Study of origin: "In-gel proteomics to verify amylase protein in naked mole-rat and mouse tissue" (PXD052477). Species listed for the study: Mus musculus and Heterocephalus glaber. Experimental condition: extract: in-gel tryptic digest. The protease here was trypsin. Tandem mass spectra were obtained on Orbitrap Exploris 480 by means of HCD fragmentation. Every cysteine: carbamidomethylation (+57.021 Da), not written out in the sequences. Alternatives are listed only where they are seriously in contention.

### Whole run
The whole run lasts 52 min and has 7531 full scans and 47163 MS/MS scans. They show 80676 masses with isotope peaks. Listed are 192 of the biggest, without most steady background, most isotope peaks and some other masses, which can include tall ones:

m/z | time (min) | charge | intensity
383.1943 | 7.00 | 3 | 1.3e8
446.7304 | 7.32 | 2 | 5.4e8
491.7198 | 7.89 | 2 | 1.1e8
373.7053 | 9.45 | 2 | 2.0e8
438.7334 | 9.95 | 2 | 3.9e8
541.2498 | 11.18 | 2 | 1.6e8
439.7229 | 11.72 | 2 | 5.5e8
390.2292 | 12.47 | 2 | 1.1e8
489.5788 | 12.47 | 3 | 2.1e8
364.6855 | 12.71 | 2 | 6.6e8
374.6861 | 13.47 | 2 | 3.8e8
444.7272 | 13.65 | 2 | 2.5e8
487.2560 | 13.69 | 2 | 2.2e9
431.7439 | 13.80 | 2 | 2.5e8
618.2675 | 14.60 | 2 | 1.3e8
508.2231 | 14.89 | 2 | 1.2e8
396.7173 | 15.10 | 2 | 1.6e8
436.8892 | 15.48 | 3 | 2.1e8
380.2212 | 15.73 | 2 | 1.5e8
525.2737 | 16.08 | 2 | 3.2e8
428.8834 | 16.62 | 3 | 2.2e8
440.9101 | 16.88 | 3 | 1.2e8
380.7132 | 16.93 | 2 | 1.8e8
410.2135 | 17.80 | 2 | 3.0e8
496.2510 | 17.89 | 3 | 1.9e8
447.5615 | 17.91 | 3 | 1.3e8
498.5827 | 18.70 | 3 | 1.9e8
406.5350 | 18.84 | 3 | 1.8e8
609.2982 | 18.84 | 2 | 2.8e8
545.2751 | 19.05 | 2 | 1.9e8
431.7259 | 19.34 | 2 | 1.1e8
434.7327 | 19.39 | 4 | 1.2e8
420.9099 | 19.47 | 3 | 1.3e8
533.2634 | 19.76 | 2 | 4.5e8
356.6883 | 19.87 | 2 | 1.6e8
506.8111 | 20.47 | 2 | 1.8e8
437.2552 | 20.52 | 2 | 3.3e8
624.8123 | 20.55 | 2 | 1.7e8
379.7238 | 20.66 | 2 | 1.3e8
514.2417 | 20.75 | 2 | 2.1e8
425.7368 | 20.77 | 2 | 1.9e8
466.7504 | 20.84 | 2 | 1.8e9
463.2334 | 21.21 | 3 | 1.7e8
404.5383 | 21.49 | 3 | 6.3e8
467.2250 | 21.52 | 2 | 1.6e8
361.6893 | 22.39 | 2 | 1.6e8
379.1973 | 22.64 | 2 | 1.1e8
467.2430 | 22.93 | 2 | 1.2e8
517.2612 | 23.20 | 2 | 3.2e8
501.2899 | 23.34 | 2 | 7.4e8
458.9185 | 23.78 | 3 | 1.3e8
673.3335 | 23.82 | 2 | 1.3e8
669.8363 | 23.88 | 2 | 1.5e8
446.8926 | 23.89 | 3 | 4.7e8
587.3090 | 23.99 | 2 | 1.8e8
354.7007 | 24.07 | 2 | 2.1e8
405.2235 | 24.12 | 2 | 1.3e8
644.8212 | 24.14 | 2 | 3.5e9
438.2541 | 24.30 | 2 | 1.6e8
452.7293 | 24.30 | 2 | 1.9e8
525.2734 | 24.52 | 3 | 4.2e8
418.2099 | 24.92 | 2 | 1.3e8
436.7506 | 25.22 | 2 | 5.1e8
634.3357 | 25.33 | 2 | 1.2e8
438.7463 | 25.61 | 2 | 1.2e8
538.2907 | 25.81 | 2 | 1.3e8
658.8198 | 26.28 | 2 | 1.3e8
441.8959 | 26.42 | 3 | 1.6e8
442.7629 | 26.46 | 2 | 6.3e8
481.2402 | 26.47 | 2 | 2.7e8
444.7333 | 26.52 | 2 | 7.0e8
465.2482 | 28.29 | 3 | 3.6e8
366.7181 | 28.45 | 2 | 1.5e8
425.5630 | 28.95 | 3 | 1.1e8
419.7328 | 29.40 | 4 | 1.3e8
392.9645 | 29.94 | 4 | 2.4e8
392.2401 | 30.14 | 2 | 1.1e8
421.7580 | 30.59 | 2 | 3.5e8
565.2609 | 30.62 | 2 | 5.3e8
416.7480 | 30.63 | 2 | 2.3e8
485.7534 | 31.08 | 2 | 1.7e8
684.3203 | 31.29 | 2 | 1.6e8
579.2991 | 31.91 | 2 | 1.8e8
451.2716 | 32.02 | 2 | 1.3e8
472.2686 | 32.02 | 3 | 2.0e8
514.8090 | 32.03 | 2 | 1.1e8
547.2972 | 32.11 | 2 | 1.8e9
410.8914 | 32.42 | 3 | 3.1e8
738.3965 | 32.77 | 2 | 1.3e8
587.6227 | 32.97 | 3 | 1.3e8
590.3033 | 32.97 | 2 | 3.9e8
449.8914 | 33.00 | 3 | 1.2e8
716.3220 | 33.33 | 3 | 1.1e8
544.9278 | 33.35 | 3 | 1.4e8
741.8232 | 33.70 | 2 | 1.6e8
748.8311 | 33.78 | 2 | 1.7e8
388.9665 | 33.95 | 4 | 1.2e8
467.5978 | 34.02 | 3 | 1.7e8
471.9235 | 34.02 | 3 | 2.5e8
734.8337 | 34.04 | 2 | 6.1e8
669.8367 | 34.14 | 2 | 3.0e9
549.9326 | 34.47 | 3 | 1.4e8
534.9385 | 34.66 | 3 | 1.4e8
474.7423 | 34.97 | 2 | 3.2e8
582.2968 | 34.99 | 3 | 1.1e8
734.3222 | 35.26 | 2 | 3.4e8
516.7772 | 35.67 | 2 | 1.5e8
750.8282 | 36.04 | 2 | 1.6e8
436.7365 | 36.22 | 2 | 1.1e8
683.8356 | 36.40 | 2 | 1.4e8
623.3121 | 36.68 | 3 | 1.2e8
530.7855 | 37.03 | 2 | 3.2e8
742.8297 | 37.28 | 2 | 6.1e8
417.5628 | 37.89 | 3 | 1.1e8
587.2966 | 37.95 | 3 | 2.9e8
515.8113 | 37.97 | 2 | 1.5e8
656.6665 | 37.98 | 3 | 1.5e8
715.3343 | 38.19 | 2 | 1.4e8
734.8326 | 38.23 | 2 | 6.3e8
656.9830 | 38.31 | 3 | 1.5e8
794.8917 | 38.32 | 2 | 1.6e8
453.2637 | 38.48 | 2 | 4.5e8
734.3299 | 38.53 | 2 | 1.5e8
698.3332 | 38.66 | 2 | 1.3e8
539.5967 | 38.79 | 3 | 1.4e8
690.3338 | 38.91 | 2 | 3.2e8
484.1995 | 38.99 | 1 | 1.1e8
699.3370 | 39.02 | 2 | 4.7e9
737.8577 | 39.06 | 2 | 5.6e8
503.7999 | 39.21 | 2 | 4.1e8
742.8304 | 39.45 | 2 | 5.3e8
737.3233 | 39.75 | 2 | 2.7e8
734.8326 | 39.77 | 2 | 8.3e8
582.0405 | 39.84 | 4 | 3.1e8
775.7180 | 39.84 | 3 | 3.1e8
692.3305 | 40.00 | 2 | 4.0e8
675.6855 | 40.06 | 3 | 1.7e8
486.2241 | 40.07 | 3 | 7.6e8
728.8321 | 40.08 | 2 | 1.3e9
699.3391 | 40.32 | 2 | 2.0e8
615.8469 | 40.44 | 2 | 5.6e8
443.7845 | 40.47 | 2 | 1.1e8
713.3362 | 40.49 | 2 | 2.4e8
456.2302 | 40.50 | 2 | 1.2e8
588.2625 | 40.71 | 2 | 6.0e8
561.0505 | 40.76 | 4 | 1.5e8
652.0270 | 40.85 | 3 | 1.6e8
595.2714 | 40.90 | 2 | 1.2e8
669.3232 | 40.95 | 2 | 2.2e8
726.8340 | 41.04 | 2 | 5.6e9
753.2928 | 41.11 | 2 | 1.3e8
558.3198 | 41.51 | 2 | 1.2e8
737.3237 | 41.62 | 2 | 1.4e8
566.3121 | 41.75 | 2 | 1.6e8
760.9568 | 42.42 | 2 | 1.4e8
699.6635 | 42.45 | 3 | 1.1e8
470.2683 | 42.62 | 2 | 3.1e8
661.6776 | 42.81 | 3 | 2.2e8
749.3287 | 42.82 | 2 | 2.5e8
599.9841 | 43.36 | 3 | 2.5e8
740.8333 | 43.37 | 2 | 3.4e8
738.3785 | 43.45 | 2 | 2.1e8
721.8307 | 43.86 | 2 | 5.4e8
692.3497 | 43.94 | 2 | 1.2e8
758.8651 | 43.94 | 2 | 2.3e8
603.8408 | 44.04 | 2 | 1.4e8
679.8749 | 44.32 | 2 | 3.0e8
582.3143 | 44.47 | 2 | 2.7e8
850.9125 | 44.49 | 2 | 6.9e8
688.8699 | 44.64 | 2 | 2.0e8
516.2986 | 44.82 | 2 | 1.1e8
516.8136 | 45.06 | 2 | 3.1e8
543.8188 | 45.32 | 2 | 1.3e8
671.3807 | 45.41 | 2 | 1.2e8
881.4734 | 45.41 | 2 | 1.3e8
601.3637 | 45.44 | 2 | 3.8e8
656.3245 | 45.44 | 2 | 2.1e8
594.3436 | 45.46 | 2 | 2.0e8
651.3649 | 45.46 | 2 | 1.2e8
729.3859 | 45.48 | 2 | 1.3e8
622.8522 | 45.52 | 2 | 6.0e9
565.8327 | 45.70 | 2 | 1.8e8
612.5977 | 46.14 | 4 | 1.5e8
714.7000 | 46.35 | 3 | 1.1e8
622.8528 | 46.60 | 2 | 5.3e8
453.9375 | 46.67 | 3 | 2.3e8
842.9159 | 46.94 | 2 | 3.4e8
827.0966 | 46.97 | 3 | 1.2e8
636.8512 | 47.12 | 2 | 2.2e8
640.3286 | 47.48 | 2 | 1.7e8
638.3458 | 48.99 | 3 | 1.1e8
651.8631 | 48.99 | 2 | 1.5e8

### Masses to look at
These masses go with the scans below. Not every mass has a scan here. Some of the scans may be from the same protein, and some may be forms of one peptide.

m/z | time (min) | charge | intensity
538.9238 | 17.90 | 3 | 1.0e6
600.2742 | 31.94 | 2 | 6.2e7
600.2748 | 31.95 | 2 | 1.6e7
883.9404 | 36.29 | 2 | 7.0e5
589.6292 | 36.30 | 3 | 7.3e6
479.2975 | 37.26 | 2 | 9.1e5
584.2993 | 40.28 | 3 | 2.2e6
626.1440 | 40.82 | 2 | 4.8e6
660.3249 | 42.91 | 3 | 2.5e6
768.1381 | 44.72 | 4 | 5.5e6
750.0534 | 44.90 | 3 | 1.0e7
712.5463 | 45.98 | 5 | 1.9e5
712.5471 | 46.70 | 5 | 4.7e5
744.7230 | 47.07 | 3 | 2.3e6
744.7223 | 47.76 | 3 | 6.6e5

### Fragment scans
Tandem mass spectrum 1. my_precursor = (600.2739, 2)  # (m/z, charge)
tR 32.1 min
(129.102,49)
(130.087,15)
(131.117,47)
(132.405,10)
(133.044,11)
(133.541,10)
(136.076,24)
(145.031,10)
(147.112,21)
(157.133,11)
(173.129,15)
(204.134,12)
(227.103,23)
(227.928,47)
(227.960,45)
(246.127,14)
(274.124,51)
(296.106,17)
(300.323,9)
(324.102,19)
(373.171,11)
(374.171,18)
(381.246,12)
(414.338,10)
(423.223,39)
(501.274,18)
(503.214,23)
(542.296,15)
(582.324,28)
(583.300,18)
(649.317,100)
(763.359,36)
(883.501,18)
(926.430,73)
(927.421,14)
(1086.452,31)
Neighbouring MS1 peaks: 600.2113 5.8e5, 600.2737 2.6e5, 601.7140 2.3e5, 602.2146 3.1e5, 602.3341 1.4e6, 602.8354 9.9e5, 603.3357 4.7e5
Likeliest peptide: LCYNPEFEK (0.99)
Source protein: Glutathione S-transferase (LOC101707238, A0AAX6PKH4, Heterocephalus glaber)
Peak annotations:
129.102	y1-H2O
130.087	y1-NH3
133.044	immonium C(cam)
136.076	immonium Y
147.112	y1
227.103	internal PE
246.127	a2
274.124	b2
296.106	internal CY-CO
324.102	internal CY
374.171	internal PEF
423.223	y3
503.214	internal PEFE
649.317	y5
763.359	y6
926.430	y7
1086.452	y8

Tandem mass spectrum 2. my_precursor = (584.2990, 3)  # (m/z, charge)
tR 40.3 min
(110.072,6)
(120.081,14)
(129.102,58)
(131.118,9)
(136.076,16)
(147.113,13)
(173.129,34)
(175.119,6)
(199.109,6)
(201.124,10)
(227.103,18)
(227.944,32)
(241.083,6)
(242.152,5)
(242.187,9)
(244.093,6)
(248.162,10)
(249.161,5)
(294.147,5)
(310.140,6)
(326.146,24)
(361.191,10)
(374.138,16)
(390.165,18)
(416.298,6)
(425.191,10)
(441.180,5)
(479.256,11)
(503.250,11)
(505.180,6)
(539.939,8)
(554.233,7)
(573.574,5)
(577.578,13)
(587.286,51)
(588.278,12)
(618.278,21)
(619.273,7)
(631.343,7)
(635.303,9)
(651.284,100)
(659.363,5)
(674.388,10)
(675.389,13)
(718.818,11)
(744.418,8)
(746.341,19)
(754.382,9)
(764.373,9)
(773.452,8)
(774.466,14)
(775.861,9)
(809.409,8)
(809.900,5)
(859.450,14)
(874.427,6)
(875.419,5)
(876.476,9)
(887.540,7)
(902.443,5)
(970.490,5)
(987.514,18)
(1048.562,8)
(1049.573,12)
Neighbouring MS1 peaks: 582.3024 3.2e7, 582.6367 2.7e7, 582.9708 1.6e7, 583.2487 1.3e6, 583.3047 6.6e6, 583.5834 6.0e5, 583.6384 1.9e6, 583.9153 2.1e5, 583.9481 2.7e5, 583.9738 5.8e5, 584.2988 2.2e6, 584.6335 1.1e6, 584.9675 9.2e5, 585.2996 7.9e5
Likeliest peptide: LKPEYLDQLPEMM(+15.99)K (0.90); LKPEYLDQLPEM(+15.99)MK (0.10)
These differ only in where the modification sits.
Source protein: Glutathione S-transferase (LOC101707238, A0AAX6PKH4, Heterocephalus glaber)
Peak annotations for the leading candidate:
129.102	y1-H2O
136.076	immonium Y
147.113	y1
242.187	b2
294.147	y2
326.146	y5++
361.191	y3-CH4SO
390.165	internal PEY
425.191	y3
503.250	internal PEYL
505.180	internal PEMM(+15.99)
554.233	y4
587.286	y5-CH4SO
618.278	internal PEYLD
631.343	b5
651.284	y5
744.418	b6
746.341	y12-H2O++
764.373	y6
859.450	b7
874.427	y7-H2O
970.490	b8-NH3
987.514	b8

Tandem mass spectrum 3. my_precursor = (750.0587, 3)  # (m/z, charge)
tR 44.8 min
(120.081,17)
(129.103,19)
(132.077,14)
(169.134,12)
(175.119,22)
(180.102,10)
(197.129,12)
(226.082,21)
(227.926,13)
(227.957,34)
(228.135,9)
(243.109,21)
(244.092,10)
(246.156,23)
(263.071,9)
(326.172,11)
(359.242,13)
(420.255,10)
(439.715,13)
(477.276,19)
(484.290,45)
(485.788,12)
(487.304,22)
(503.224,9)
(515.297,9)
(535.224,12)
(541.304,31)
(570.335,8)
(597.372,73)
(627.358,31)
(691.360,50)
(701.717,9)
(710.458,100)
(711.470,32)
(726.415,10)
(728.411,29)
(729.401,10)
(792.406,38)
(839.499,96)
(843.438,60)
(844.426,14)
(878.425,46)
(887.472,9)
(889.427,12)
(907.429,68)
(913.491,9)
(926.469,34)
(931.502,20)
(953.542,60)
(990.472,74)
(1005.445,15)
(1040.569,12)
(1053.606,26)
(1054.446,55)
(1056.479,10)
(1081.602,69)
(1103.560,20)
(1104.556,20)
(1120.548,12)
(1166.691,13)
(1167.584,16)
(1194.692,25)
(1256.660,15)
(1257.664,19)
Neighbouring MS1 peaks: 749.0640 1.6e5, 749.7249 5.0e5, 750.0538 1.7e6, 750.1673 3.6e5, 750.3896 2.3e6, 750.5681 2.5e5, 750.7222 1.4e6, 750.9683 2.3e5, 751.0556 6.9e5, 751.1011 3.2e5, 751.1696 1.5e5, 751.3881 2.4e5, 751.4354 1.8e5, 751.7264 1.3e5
Likeliest peptide: IRVDILENQLM(+15.99)DTGM(+15.99)QLAR (0.90)
Source protein: Glutathione S-transferase (LOC101707238, A0AAX6PKH4, Heterocephalus glaber)
Peak annotations:
175.119	y1
226.082	internal EN-H2O
243.109	internal NQ
244.092	internal EN
246.156	y2
263.071	internal M(+15.99)D
359.242	y3
420.255	b7++
477.276	b8++
484.290	b4
487.304	y4
541.304	b9++
570.335	y5-CH4SO
597.372	b5
627.358	y6-CH4SO
691.360	y6
710.458	b6
728.411	y7-CH4SO
792.406	y7
839.499	b7
843.438	y8-CH4SO
889.427	y8-H2O
907.429	y8
953.542	b8
990.472	y9-CH4SO
1053.606	a9
1081.602	b9
1103.560	y10-CH4SO
1104.556	y10-CH4SO iso1
1166.691	a10
1194.692	b10

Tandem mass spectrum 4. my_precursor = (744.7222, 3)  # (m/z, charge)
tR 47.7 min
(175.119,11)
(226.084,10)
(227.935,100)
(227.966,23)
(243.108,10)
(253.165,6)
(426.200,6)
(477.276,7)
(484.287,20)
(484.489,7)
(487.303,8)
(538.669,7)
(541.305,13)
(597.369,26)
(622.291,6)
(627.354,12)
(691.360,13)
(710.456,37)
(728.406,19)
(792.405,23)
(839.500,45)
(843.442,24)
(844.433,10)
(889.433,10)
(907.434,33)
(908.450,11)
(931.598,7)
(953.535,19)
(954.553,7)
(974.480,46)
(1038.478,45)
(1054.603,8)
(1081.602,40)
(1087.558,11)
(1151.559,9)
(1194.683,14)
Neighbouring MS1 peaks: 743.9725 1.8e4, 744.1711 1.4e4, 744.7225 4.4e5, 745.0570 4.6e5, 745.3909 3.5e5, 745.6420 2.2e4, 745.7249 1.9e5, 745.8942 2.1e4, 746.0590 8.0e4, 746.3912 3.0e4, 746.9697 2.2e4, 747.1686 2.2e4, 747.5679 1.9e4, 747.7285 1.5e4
Compared with scan 3, the neutral mass is about 16.01 Da lighter. Recurring here: that scan's b9, b9++, b10, y1, y4, y6, y7 and y8.
Likeliest peptide: IRVDILENQLMDTGM(+15.99)QLAR (0.99)
Source protein: Glutathione S-transferase (LOC101707238, A0AAX6PKH4, Heterocephalus glaber)
Peak annotations:
175.119	y1
243.108	internal NQ
253.165	b2-NH3
477.276	b8++
484.287	b4
487.303	y4
541.305	b9++
597.369	b5
627.354	y6-CH4SO
691.360	y6
710.456	b6
728.406	y7-CH4SO
792.405	y7
839.500	b7
889.433	y8-H2O
907.434	y8
953.535	b8
974.480	y9-CH4SO
1038.478	y9
1081.602	b9
1087.558	y10-CH4SO
1151.559	y10
1194.683	b10

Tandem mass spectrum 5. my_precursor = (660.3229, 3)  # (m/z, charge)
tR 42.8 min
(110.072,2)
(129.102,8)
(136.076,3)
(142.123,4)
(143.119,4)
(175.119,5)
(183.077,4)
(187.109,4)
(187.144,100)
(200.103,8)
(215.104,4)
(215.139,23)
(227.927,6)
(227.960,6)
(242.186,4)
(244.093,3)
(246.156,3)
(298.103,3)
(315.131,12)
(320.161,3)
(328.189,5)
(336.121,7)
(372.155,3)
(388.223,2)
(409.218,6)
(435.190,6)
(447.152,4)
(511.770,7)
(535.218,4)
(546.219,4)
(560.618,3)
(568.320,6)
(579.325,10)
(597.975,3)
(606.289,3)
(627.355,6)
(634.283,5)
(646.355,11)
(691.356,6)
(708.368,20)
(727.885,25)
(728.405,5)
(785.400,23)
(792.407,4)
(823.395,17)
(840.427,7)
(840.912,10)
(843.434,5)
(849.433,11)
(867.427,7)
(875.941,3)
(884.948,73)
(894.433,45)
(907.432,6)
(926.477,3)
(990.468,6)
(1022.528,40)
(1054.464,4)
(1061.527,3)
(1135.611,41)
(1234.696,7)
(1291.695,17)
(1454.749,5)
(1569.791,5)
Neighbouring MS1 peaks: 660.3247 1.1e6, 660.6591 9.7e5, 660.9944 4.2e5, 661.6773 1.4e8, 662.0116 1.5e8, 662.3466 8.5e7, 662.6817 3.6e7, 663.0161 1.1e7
Relative to scan 4, this peptide measures about 253.20 Da lighter. Recurring here: that scan's y1, y6, y7 and y8.
Likeliest peptide: VDILENQLM(+15.99)DTGM(+15.99)QLAR (0.90)
Source protein: Glutathione S-transferase (LOC101707238, A0AAX6PKH4, Heterocephalus glaber)
Peak annotations:
175.119	y1
187.109	a2
215.104	b2
246.156	y2
328.189	b3
627.355	y6-CH4SO
691.356	y6
728.405	y7-CH4SO
792.407	y7
843.434	y8-CH4SO
907.432	y8
990.468	y9-CH4SO
1054.464	y9

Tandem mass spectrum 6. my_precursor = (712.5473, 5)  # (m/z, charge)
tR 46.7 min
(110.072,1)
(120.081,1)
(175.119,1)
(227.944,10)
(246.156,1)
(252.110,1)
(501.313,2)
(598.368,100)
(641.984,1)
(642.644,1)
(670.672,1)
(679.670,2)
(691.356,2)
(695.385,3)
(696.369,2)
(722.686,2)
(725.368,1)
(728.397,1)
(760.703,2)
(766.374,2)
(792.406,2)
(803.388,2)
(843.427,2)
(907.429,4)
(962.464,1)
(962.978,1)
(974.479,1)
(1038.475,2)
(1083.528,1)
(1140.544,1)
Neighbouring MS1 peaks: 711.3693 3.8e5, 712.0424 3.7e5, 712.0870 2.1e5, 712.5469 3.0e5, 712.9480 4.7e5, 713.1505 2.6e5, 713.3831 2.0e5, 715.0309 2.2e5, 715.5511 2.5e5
Against scan 3, this peptide measures about 1310.55 Da heavier. Recurring here: that scan's y1, y2, y6, y7 and y8.
Likeliest peptide: HNLCGETEEEKIRVDILENQLMDTGM(+15.99)QLAR (0.90)
Source protein: Glutathione S-transferase (LOC101707238, A0AAX6PKH4, Heterocephalus glaber)
Peak annotations:
110.072	immonium H
175.119	y1
246.156	y2
252.110	b2
641.984	b16+++
679.670	b17+++
691.356	y6
722.686	b18+++
760.703	b19+++
792.406	y7
803.388	b20+++
843.427	y8-CH4SO
907.429	y8
962.464	b16++
1038.475	y9
1083.528	b18++
1140.544	b19++

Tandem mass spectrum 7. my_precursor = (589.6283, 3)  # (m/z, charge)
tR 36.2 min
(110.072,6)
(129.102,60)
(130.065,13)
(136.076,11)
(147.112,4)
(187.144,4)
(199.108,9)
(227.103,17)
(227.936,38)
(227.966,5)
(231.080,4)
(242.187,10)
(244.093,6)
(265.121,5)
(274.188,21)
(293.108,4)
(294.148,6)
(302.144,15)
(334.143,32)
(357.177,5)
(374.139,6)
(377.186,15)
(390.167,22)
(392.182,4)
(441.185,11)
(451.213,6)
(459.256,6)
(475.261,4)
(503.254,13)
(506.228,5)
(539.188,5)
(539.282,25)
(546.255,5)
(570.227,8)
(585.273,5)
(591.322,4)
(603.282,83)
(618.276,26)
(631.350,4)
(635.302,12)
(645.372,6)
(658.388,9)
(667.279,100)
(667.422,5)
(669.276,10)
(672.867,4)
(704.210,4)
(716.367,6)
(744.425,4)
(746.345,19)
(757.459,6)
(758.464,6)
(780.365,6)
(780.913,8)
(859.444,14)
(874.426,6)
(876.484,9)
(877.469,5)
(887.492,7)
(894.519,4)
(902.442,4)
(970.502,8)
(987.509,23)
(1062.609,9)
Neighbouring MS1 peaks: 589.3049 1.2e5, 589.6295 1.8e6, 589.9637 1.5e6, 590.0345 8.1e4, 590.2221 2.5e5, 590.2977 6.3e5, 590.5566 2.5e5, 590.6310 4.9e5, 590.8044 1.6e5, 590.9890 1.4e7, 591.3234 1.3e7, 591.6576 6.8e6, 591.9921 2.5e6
Compared with scan 2, this peptide measures about 15.99 Da heavier. Recurring here: that scan's b2, b5, b6, b7, b8, y1 and y2. Moved by the same mass, divided by the ion's charge: that scan's y3 to 441.185, y4 to 570.227, y5 to 667.279, y5++ to 334.143, y6 to 780.365.
Likeliest peptide: LKPEYLDQLPEM(+15.99)M(+15.99)K (0.99)
Source protein: Glutathione S-transferase (LOC101707238, A0AAX6PKH4, Heterocephalus glaber)
Peak annotations:
129.102	y1-H2O
136.076	immonium Y
147.112	y1
242.187	b2
294.148	y2
302.144	y5-CH4SO++
334.143	y5++
357.177	internal LDQ
374.139	internal PEM(+15.99)
377.186	y3-CH4SO
390.167	internal PEY
392.182	internal YLD
441.185	y3
503.254	internal PEYL
506.228	y4-CH4SO
570.227	y4
603.282	y5-CH4SO
618.276	internal PEYLD
631.350	b5
667.279	y5
716.367	y6-CH4SO
744.425	b6
780.365	y6
859.444	b7
970.502	b8-NH3
987.509	b8

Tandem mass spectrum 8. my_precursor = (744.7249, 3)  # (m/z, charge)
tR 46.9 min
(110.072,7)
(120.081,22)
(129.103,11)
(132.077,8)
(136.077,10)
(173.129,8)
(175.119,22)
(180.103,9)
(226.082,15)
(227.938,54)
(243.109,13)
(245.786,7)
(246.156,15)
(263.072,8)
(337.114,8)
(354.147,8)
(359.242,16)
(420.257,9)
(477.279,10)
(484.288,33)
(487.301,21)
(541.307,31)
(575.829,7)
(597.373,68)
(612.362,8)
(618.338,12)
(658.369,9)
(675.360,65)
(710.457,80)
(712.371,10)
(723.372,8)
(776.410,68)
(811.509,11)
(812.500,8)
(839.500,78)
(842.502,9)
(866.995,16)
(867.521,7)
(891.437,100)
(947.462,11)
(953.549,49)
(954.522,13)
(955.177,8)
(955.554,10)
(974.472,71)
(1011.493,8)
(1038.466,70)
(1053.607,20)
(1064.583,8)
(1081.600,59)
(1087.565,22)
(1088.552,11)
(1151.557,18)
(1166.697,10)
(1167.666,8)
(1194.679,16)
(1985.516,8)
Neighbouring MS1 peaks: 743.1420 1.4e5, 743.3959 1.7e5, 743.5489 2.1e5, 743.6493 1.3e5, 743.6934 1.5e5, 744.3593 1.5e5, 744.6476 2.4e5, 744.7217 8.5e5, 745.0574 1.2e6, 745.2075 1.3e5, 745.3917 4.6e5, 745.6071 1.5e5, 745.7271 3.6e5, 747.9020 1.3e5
The same precursor as scan 4. A modification may sit on another residue here, which would move the fragments between the two sites. Shared peaks include scan 4's b8++, b9, b9++, b10, y1, y4, y9 and y10.
Likeliest peptide: IRVDILENQLM(+15.99)DTGMQLAR (0.99)
Source protein: Glutathione S-transferase (LOC101707238, A0AAX6PKH4, Heterocephalus glaber)
Peak annotations:
175.119	y1
243.109	internal NQ
246.156	y2
263.072	internal M(+15.99)D
359.242	y3
420.257	b7++
477.279	b8++
484.288	b4
487.301	y4
541.307	b9++
597.373	b5
618.338	y5
675.360	y6
710.457	b6
776.410	y7
811.509	a7
839.500	b7
891.437	y8
953.549	b8
974.472	y9-CH4SO
1038.466	y9
1053.607	a9
1064.583	b9-NH3
1081.600	b9
1087.565	y10-CH4SO
1151.557	y10
1166.697	a10
1194.679	b10

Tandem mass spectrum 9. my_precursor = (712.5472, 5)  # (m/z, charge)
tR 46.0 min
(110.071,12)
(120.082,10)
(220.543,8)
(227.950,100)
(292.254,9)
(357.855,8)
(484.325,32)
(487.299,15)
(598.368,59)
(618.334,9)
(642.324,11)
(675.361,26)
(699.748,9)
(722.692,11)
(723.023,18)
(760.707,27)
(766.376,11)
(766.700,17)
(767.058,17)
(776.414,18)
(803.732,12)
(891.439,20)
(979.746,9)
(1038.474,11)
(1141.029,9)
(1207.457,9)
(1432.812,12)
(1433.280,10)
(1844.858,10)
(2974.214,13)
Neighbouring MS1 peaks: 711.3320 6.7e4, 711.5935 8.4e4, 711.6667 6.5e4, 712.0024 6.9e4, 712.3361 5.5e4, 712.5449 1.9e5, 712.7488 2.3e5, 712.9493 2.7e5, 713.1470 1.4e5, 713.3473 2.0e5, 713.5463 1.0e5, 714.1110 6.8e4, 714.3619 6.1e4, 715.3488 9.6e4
Same precursor as scan 6. A modification may sit on another residue here, which would move the fragments between the two sites. Shared peaks include scan 6's b18+++, b19+++ and y9.
Likeliest peptide: HNLCGETEEEKIRVDILENQLM(+15.99)DTGMQLAR (0.90)
Source protein: Glutathione S-transferase (LOC101707238, A0AAX6PKH4, Heterocephalus glaber)
Peak annotations:
110.071	immonium H
487.299	y4
618.334	y5
675.361	y6
699.748	precursor-CH4SO^5
722.692	b18+++
723.023	b18+++ iso1
760.707	b19+++
776.414	y7
891.439	y8
1038.474	y9

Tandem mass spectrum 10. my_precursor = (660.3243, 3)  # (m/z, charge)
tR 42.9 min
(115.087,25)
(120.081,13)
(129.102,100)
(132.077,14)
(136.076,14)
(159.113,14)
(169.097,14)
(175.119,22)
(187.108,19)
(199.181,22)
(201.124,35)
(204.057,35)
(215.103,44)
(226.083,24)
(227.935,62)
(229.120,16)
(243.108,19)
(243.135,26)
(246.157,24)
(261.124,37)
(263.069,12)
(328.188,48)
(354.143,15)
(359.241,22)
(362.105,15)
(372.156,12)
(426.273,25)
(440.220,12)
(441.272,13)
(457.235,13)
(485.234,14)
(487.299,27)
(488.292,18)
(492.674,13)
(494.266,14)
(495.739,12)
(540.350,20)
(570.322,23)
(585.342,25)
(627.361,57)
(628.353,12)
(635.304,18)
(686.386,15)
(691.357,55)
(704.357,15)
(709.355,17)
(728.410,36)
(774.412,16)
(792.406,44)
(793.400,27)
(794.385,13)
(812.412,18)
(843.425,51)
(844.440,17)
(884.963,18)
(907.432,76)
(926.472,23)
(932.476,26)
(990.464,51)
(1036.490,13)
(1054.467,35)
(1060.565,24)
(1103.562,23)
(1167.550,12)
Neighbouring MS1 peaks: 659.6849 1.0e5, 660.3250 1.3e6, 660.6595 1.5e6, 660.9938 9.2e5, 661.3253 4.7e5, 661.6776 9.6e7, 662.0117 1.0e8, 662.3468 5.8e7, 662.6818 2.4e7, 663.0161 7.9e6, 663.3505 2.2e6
The same precursor as scan 5 and at about the same time. The peaks in common include that scan's b2, b3, y1, y2, y6, y7, y8 and y9.
Likeliest peptide: VDILENQLM(+15.99)DTGM(+15.99)QLAR (0.99)
Source protein: Glutathione S-transferase (LOC101707238, A0AAX6PKH4, Heterocephalus glaber)
Peak annotations:
175.119	y1
187.108	a2
215.103	b2
246.157	y2
328.188	b3
354.143	internal ENQ-H2O
359.241	y3
372.156	internal ENQ
441.272	b4
485.234	internal LENQ
487.299	y4
627.361	y6-CH4SO
691.357	y6
728.410	y7-CH4SO
792.406	y7
812.412	b7
907.432	y8
990.464	y9-CH4SO
1054.467	y9
1167.550	y10

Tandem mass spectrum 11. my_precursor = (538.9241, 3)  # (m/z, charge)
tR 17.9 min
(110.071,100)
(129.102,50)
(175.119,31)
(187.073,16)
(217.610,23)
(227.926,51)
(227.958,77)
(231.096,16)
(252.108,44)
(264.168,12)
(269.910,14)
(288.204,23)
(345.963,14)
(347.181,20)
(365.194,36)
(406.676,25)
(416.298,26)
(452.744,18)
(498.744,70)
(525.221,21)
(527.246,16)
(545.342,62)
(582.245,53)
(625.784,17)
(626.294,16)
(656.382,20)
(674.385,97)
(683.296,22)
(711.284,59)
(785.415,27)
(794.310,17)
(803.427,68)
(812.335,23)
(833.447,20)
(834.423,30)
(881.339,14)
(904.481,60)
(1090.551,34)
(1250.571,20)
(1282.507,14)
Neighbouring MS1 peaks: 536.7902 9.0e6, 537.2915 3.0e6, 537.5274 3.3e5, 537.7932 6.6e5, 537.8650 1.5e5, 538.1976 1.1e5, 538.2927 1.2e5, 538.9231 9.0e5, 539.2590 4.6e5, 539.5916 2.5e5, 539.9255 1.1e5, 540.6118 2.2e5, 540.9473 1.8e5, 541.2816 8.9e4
Likeliest peptide: HNLCGETEEEKIR (0.99)
Source protein: Glutathione S-transferase (LOC101707238, A0AAX6PKH4, Heterocephalus glaber)
Peak annotations:
110.071	immonium H
175.119	y1
187.073	internal GE
231.096	internal ET
252.108	b2
264.168	y4-H2O++
288.204	y2
347.181	b3-H2O
365.194	b3
406.676	b7++
416.298	y3
452.744	y7++
525.221	b4
545.342	y4
582.245	b5
625.784	y10++
656.382	y5-H2O
674.385	y5
683.296	a6
711.284	b6
785.415	y6-H2O
803.427	y6
812.335	b7
904.481	y7
1090.551	y9
1250.571	y10

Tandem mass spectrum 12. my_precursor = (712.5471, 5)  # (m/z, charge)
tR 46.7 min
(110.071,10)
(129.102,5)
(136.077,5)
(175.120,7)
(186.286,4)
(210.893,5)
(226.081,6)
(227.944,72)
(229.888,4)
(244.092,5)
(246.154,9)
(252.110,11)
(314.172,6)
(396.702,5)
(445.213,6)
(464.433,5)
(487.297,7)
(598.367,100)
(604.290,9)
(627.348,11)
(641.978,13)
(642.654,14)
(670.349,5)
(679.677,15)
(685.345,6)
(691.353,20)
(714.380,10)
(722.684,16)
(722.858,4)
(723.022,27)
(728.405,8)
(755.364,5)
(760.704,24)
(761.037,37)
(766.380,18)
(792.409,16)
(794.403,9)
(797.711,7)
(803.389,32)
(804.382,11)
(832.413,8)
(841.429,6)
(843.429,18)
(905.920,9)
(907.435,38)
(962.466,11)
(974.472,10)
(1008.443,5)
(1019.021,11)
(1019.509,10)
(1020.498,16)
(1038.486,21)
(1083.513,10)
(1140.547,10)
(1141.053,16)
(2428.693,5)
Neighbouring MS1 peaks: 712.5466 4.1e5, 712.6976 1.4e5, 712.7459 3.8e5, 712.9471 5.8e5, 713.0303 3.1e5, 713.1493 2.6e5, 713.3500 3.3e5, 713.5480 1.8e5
Same precursor as scan 9. A modification may sit on another residue here, which would move the fragments between the two sites. Shared peaks include that scan's b18+++, b19+++, y4 and y9.
Likeliest peptide: HNLCGETEEEKIRVDILENQLMDTGM(+15.99)QLAR (0.90)
Source protein: Glutathione S-transferase (LOC101707238, A0AAX6PKH4, Heterocephalus glaber)
Peak annotations:
110.071	immonium H
175.120	y1
246.154	y2
252.110	b2
396.702	y7++
445.213	y8-H2O++
487.297	y4
604.290	b15+++
641.978	b16+++
679.677	b17+++
691.353	y6
722.684	b18+++
723.022	b18+++ iso1
728.405	y7-CH4SO
760.704	b19+++
761.037	b19+++ iso1
792.409	y7
803.389	b20+++
843.429	y8-CH4SO
905.920	b15++
907.435	y8
962.466	b16++
974.472	y9-CH4SO
1019.021	b17++
1038.486	y9
1083.513	b18++
1140.547	b19++
1141.053	b19++ iso1

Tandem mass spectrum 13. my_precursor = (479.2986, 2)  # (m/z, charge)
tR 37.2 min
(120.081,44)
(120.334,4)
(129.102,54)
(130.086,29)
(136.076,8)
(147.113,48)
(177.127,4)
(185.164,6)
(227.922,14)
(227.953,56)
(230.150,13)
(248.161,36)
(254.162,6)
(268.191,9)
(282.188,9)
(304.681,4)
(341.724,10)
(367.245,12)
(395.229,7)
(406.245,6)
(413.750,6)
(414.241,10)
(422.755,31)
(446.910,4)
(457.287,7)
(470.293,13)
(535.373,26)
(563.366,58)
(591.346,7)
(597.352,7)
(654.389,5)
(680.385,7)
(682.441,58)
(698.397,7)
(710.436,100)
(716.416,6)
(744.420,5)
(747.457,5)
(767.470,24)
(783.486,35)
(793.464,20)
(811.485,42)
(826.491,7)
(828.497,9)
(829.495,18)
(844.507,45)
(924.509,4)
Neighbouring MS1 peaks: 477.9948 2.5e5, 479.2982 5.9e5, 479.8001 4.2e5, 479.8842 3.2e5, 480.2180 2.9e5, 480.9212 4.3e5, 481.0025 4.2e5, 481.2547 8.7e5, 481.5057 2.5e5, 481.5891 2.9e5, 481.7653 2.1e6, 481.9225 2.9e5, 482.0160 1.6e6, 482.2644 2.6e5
Likeliest peptide: LPRPVFTK (0.99)
Source protein: Glutathione S-transferase (LOC101707238, A0AAX6PKH4, Heterocephalus glaber)
Peak annotations:
120.081	immonium F
129.102	y1-H2O
130.086	y1-NH3
147.113	y1
230.150	y2-H2O
248.161	y2
254.162	internal PR
282.188	b5++
367.245	b3
395.229	y3
406.245	b7++
413.750	y7-H2O++
414.241	y7-NH3++
422.755	y7++
470.293	precursor-H2O++
535.373	a5
563.366	b5
591.346	y5
597.352	internal PRPVF
682.441	a6
698.397	internal PRPVFT
710.436	b6
747.457	y6
783.486	a7
793.464	b7-H2O
811.485	b7
826.491	y7-H2O
844.507	y7

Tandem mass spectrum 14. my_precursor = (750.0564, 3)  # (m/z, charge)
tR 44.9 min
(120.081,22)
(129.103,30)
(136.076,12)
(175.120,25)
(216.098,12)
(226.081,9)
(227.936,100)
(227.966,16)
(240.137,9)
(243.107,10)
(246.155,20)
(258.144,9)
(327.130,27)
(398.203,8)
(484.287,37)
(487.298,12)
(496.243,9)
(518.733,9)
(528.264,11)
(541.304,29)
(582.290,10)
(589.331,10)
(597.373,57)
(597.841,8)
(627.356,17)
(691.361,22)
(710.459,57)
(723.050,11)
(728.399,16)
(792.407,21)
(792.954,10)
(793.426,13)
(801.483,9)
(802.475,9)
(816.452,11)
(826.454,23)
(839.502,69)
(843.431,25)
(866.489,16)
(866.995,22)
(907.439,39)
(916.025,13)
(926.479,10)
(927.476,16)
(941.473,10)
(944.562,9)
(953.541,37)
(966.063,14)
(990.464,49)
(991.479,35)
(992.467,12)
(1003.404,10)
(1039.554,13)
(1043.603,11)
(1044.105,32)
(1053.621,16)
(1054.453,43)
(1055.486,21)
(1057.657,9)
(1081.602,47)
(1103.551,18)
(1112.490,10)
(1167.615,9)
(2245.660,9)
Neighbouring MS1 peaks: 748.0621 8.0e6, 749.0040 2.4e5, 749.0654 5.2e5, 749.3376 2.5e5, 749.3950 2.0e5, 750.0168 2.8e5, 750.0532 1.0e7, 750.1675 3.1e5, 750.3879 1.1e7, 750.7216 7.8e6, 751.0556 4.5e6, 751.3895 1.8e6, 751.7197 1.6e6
The same precursor as scan 3 and at about the same time. Recurring here: scan 3's b9, b9++, y1, y2, y4, y6, y7 and y8.
Likeliest peptide: IRVDILENQLM(+15.99)DTGM(+15.99)QLAR (0.99)
Source protein: Glutathione S-transferase (LOC101707238, A0AAX6PKH4, Heterocephalus glaber)
Peak annotations:
175.120	y1
243.107	internal NQ
246.155	y2
484.287	b4
487.298	y4
518.733	y9-H2O++
541.304	b9++
589.331	b10-NH3++
597.373	b5
597.841	b10++
627.356	y6-CH4SO
691.361	y6
710.459	b6
792.407	y7
839.502	b7
843.431	y8-CH4SO
907.439	y8
953.541	b8
990.464	y9-CH4SO
1054.453	y9
1081.602	b9
1103.551	y10-CH4SO

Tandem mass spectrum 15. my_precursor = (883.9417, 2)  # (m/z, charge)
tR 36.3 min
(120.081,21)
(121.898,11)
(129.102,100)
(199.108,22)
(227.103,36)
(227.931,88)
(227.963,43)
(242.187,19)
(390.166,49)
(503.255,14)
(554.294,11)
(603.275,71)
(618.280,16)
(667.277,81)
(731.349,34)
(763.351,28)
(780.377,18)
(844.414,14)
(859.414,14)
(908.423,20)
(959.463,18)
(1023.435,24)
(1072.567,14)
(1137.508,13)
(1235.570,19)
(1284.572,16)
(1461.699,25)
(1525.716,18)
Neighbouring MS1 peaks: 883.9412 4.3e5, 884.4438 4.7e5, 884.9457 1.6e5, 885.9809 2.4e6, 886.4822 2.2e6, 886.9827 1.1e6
Same neutral mass as scan 7, at another charge and at about the same time. Recurring here: scan 7's b2, y5 and y6.
Likeliest peptide: LKPEYLDQLPEM(+15.99)M(+15.99)K (0.90)
Source protein: Glutathione S-transferase (LOC101707238, A0AAX6PKH4, Heterocephalus glaber)
Peak annotations:
129.102	y1-H2O
242.187	b2
390.166	internal PEY
503.255	internal PEYL
618.280	internal PEYLD
667.277	y5
731.349	y12-CH4SO++
763.351	y12++
780.377	y6
908.423	y7
1023.435	y8
1461.699	y12-CH4SO
1525.716	y12

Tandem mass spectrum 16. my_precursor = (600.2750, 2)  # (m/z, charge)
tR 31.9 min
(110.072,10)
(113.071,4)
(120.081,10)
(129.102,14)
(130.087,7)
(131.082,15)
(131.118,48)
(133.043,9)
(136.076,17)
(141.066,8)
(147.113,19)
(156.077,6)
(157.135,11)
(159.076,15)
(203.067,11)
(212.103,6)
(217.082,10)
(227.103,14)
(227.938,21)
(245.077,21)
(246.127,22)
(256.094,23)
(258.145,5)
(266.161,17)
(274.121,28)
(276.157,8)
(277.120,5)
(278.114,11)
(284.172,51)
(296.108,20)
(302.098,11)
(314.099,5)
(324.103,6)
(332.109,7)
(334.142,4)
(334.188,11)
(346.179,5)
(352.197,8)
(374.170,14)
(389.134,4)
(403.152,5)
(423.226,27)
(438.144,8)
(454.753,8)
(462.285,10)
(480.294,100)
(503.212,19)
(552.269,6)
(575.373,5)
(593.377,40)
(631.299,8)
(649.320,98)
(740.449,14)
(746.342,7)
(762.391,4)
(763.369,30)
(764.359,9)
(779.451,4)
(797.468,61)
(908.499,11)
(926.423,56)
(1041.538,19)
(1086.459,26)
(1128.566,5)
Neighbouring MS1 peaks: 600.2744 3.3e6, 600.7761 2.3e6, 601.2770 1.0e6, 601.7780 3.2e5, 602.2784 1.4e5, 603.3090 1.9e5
The same precursor as scan 1 and at about the same time. Recurring here: scan 1's b2, y1, y3, y5, y6, y7 and y8.
Likeliest peptide: LCYNPEFEK (0.99)
Source protein: Glutathione S-transferase (LOC101707238, A0AAX6PKH4, Heterocephalus glaber)
Peak annotations:
120.081	immonium F
129.102	y1-H2O
130.087	y1-NH3
133.043	immonium C(cam)
136.076	immonium Y
147.113	y1
246.127	a2
258.145	y2-H2O
274.121	b2
276.157	y2
374.170	internal PEF
423.226	y3
438.144	internal CYN
503.212	internal PEFE
552.269	y4
631.299	y5-H2O
649.320	y5
746.342	y6-NH3
763.369	y6
926.423	y7
1086.459	y8

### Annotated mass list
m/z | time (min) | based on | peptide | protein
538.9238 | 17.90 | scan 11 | HNLCGETEEEKIR | Glutathione S-transferase (A0AAX6PKH4)
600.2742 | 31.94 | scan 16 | LCYNPEFEK | Glutathione S-transferase (A0AAX6PKH4)
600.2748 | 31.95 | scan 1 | LCYNPEFEK | Glutathione S-transferase (A0AAX6PKH4)
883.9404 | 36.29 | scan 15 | LKPEYLDQLPEM(+15.99)M(+15.99)K | Glutathione S-transferase (A0AAX6PKH4)
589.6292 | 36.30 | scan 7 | LKPEYLDQLPEM(+15.99)M(+15.99)K | Glutathione S-transferase (A0AAX6PKH4)
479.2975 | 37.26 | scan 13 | LPRPVFTK | Glutathione S-transferase (A0AAX6PKH4)
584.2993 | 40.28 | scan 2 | LKPEYLDQLPEMM(+15.99)K (site uncertain) | Glutathione S-transferase (A0AAX6PKH4)
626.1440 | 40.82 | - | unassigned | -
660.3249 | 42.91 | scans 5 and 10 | VDILENQLM(+15.99)DTGM(+15.99)QLAR | Glutathione S-transferase (A0AAX6PKH4)
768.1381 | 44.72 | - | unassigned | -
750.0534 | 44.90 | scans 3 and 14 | IRVDILENQLM(+15.99)DTGM(+15.99)QLAR | Glutathione S-transferase (A0AAX6PKH4)
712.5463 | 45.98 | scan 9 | HNLCGETEEEKIRVDILENQLM(+15.99)DTGMQLAR | Glutathione S-transferase (A0AAX6PKH4)
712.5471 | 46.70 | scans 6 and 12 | HNLCGETEEEKIRVDILENQLMDTGM(+15.99)QLAR | Glutathione S-transferase (A0AAX6PKH4)
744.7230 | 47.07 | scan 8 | IRVDILENQLM(+15.99)DTGMQLAR | Glutathione S-transferase (A0AAX6PKH4)
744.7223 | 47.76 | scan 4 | IRVDILENQLMDTGM(+15.99)QLAR | Glutathione S-transferase (A0AAX6PKH4)

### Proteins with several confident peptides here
- Scans 1, 2, 3, 4, 5, 6, 7, 8, 9, 10, 11, 12, 13, 14, 15 and 16: 7 peptides of Glutathione S-transferase (LOC101707238, A0AAX6PKH4, Heterocephalus glaber). These scans cover residues 84-136 and 204-211 of its 218 residues.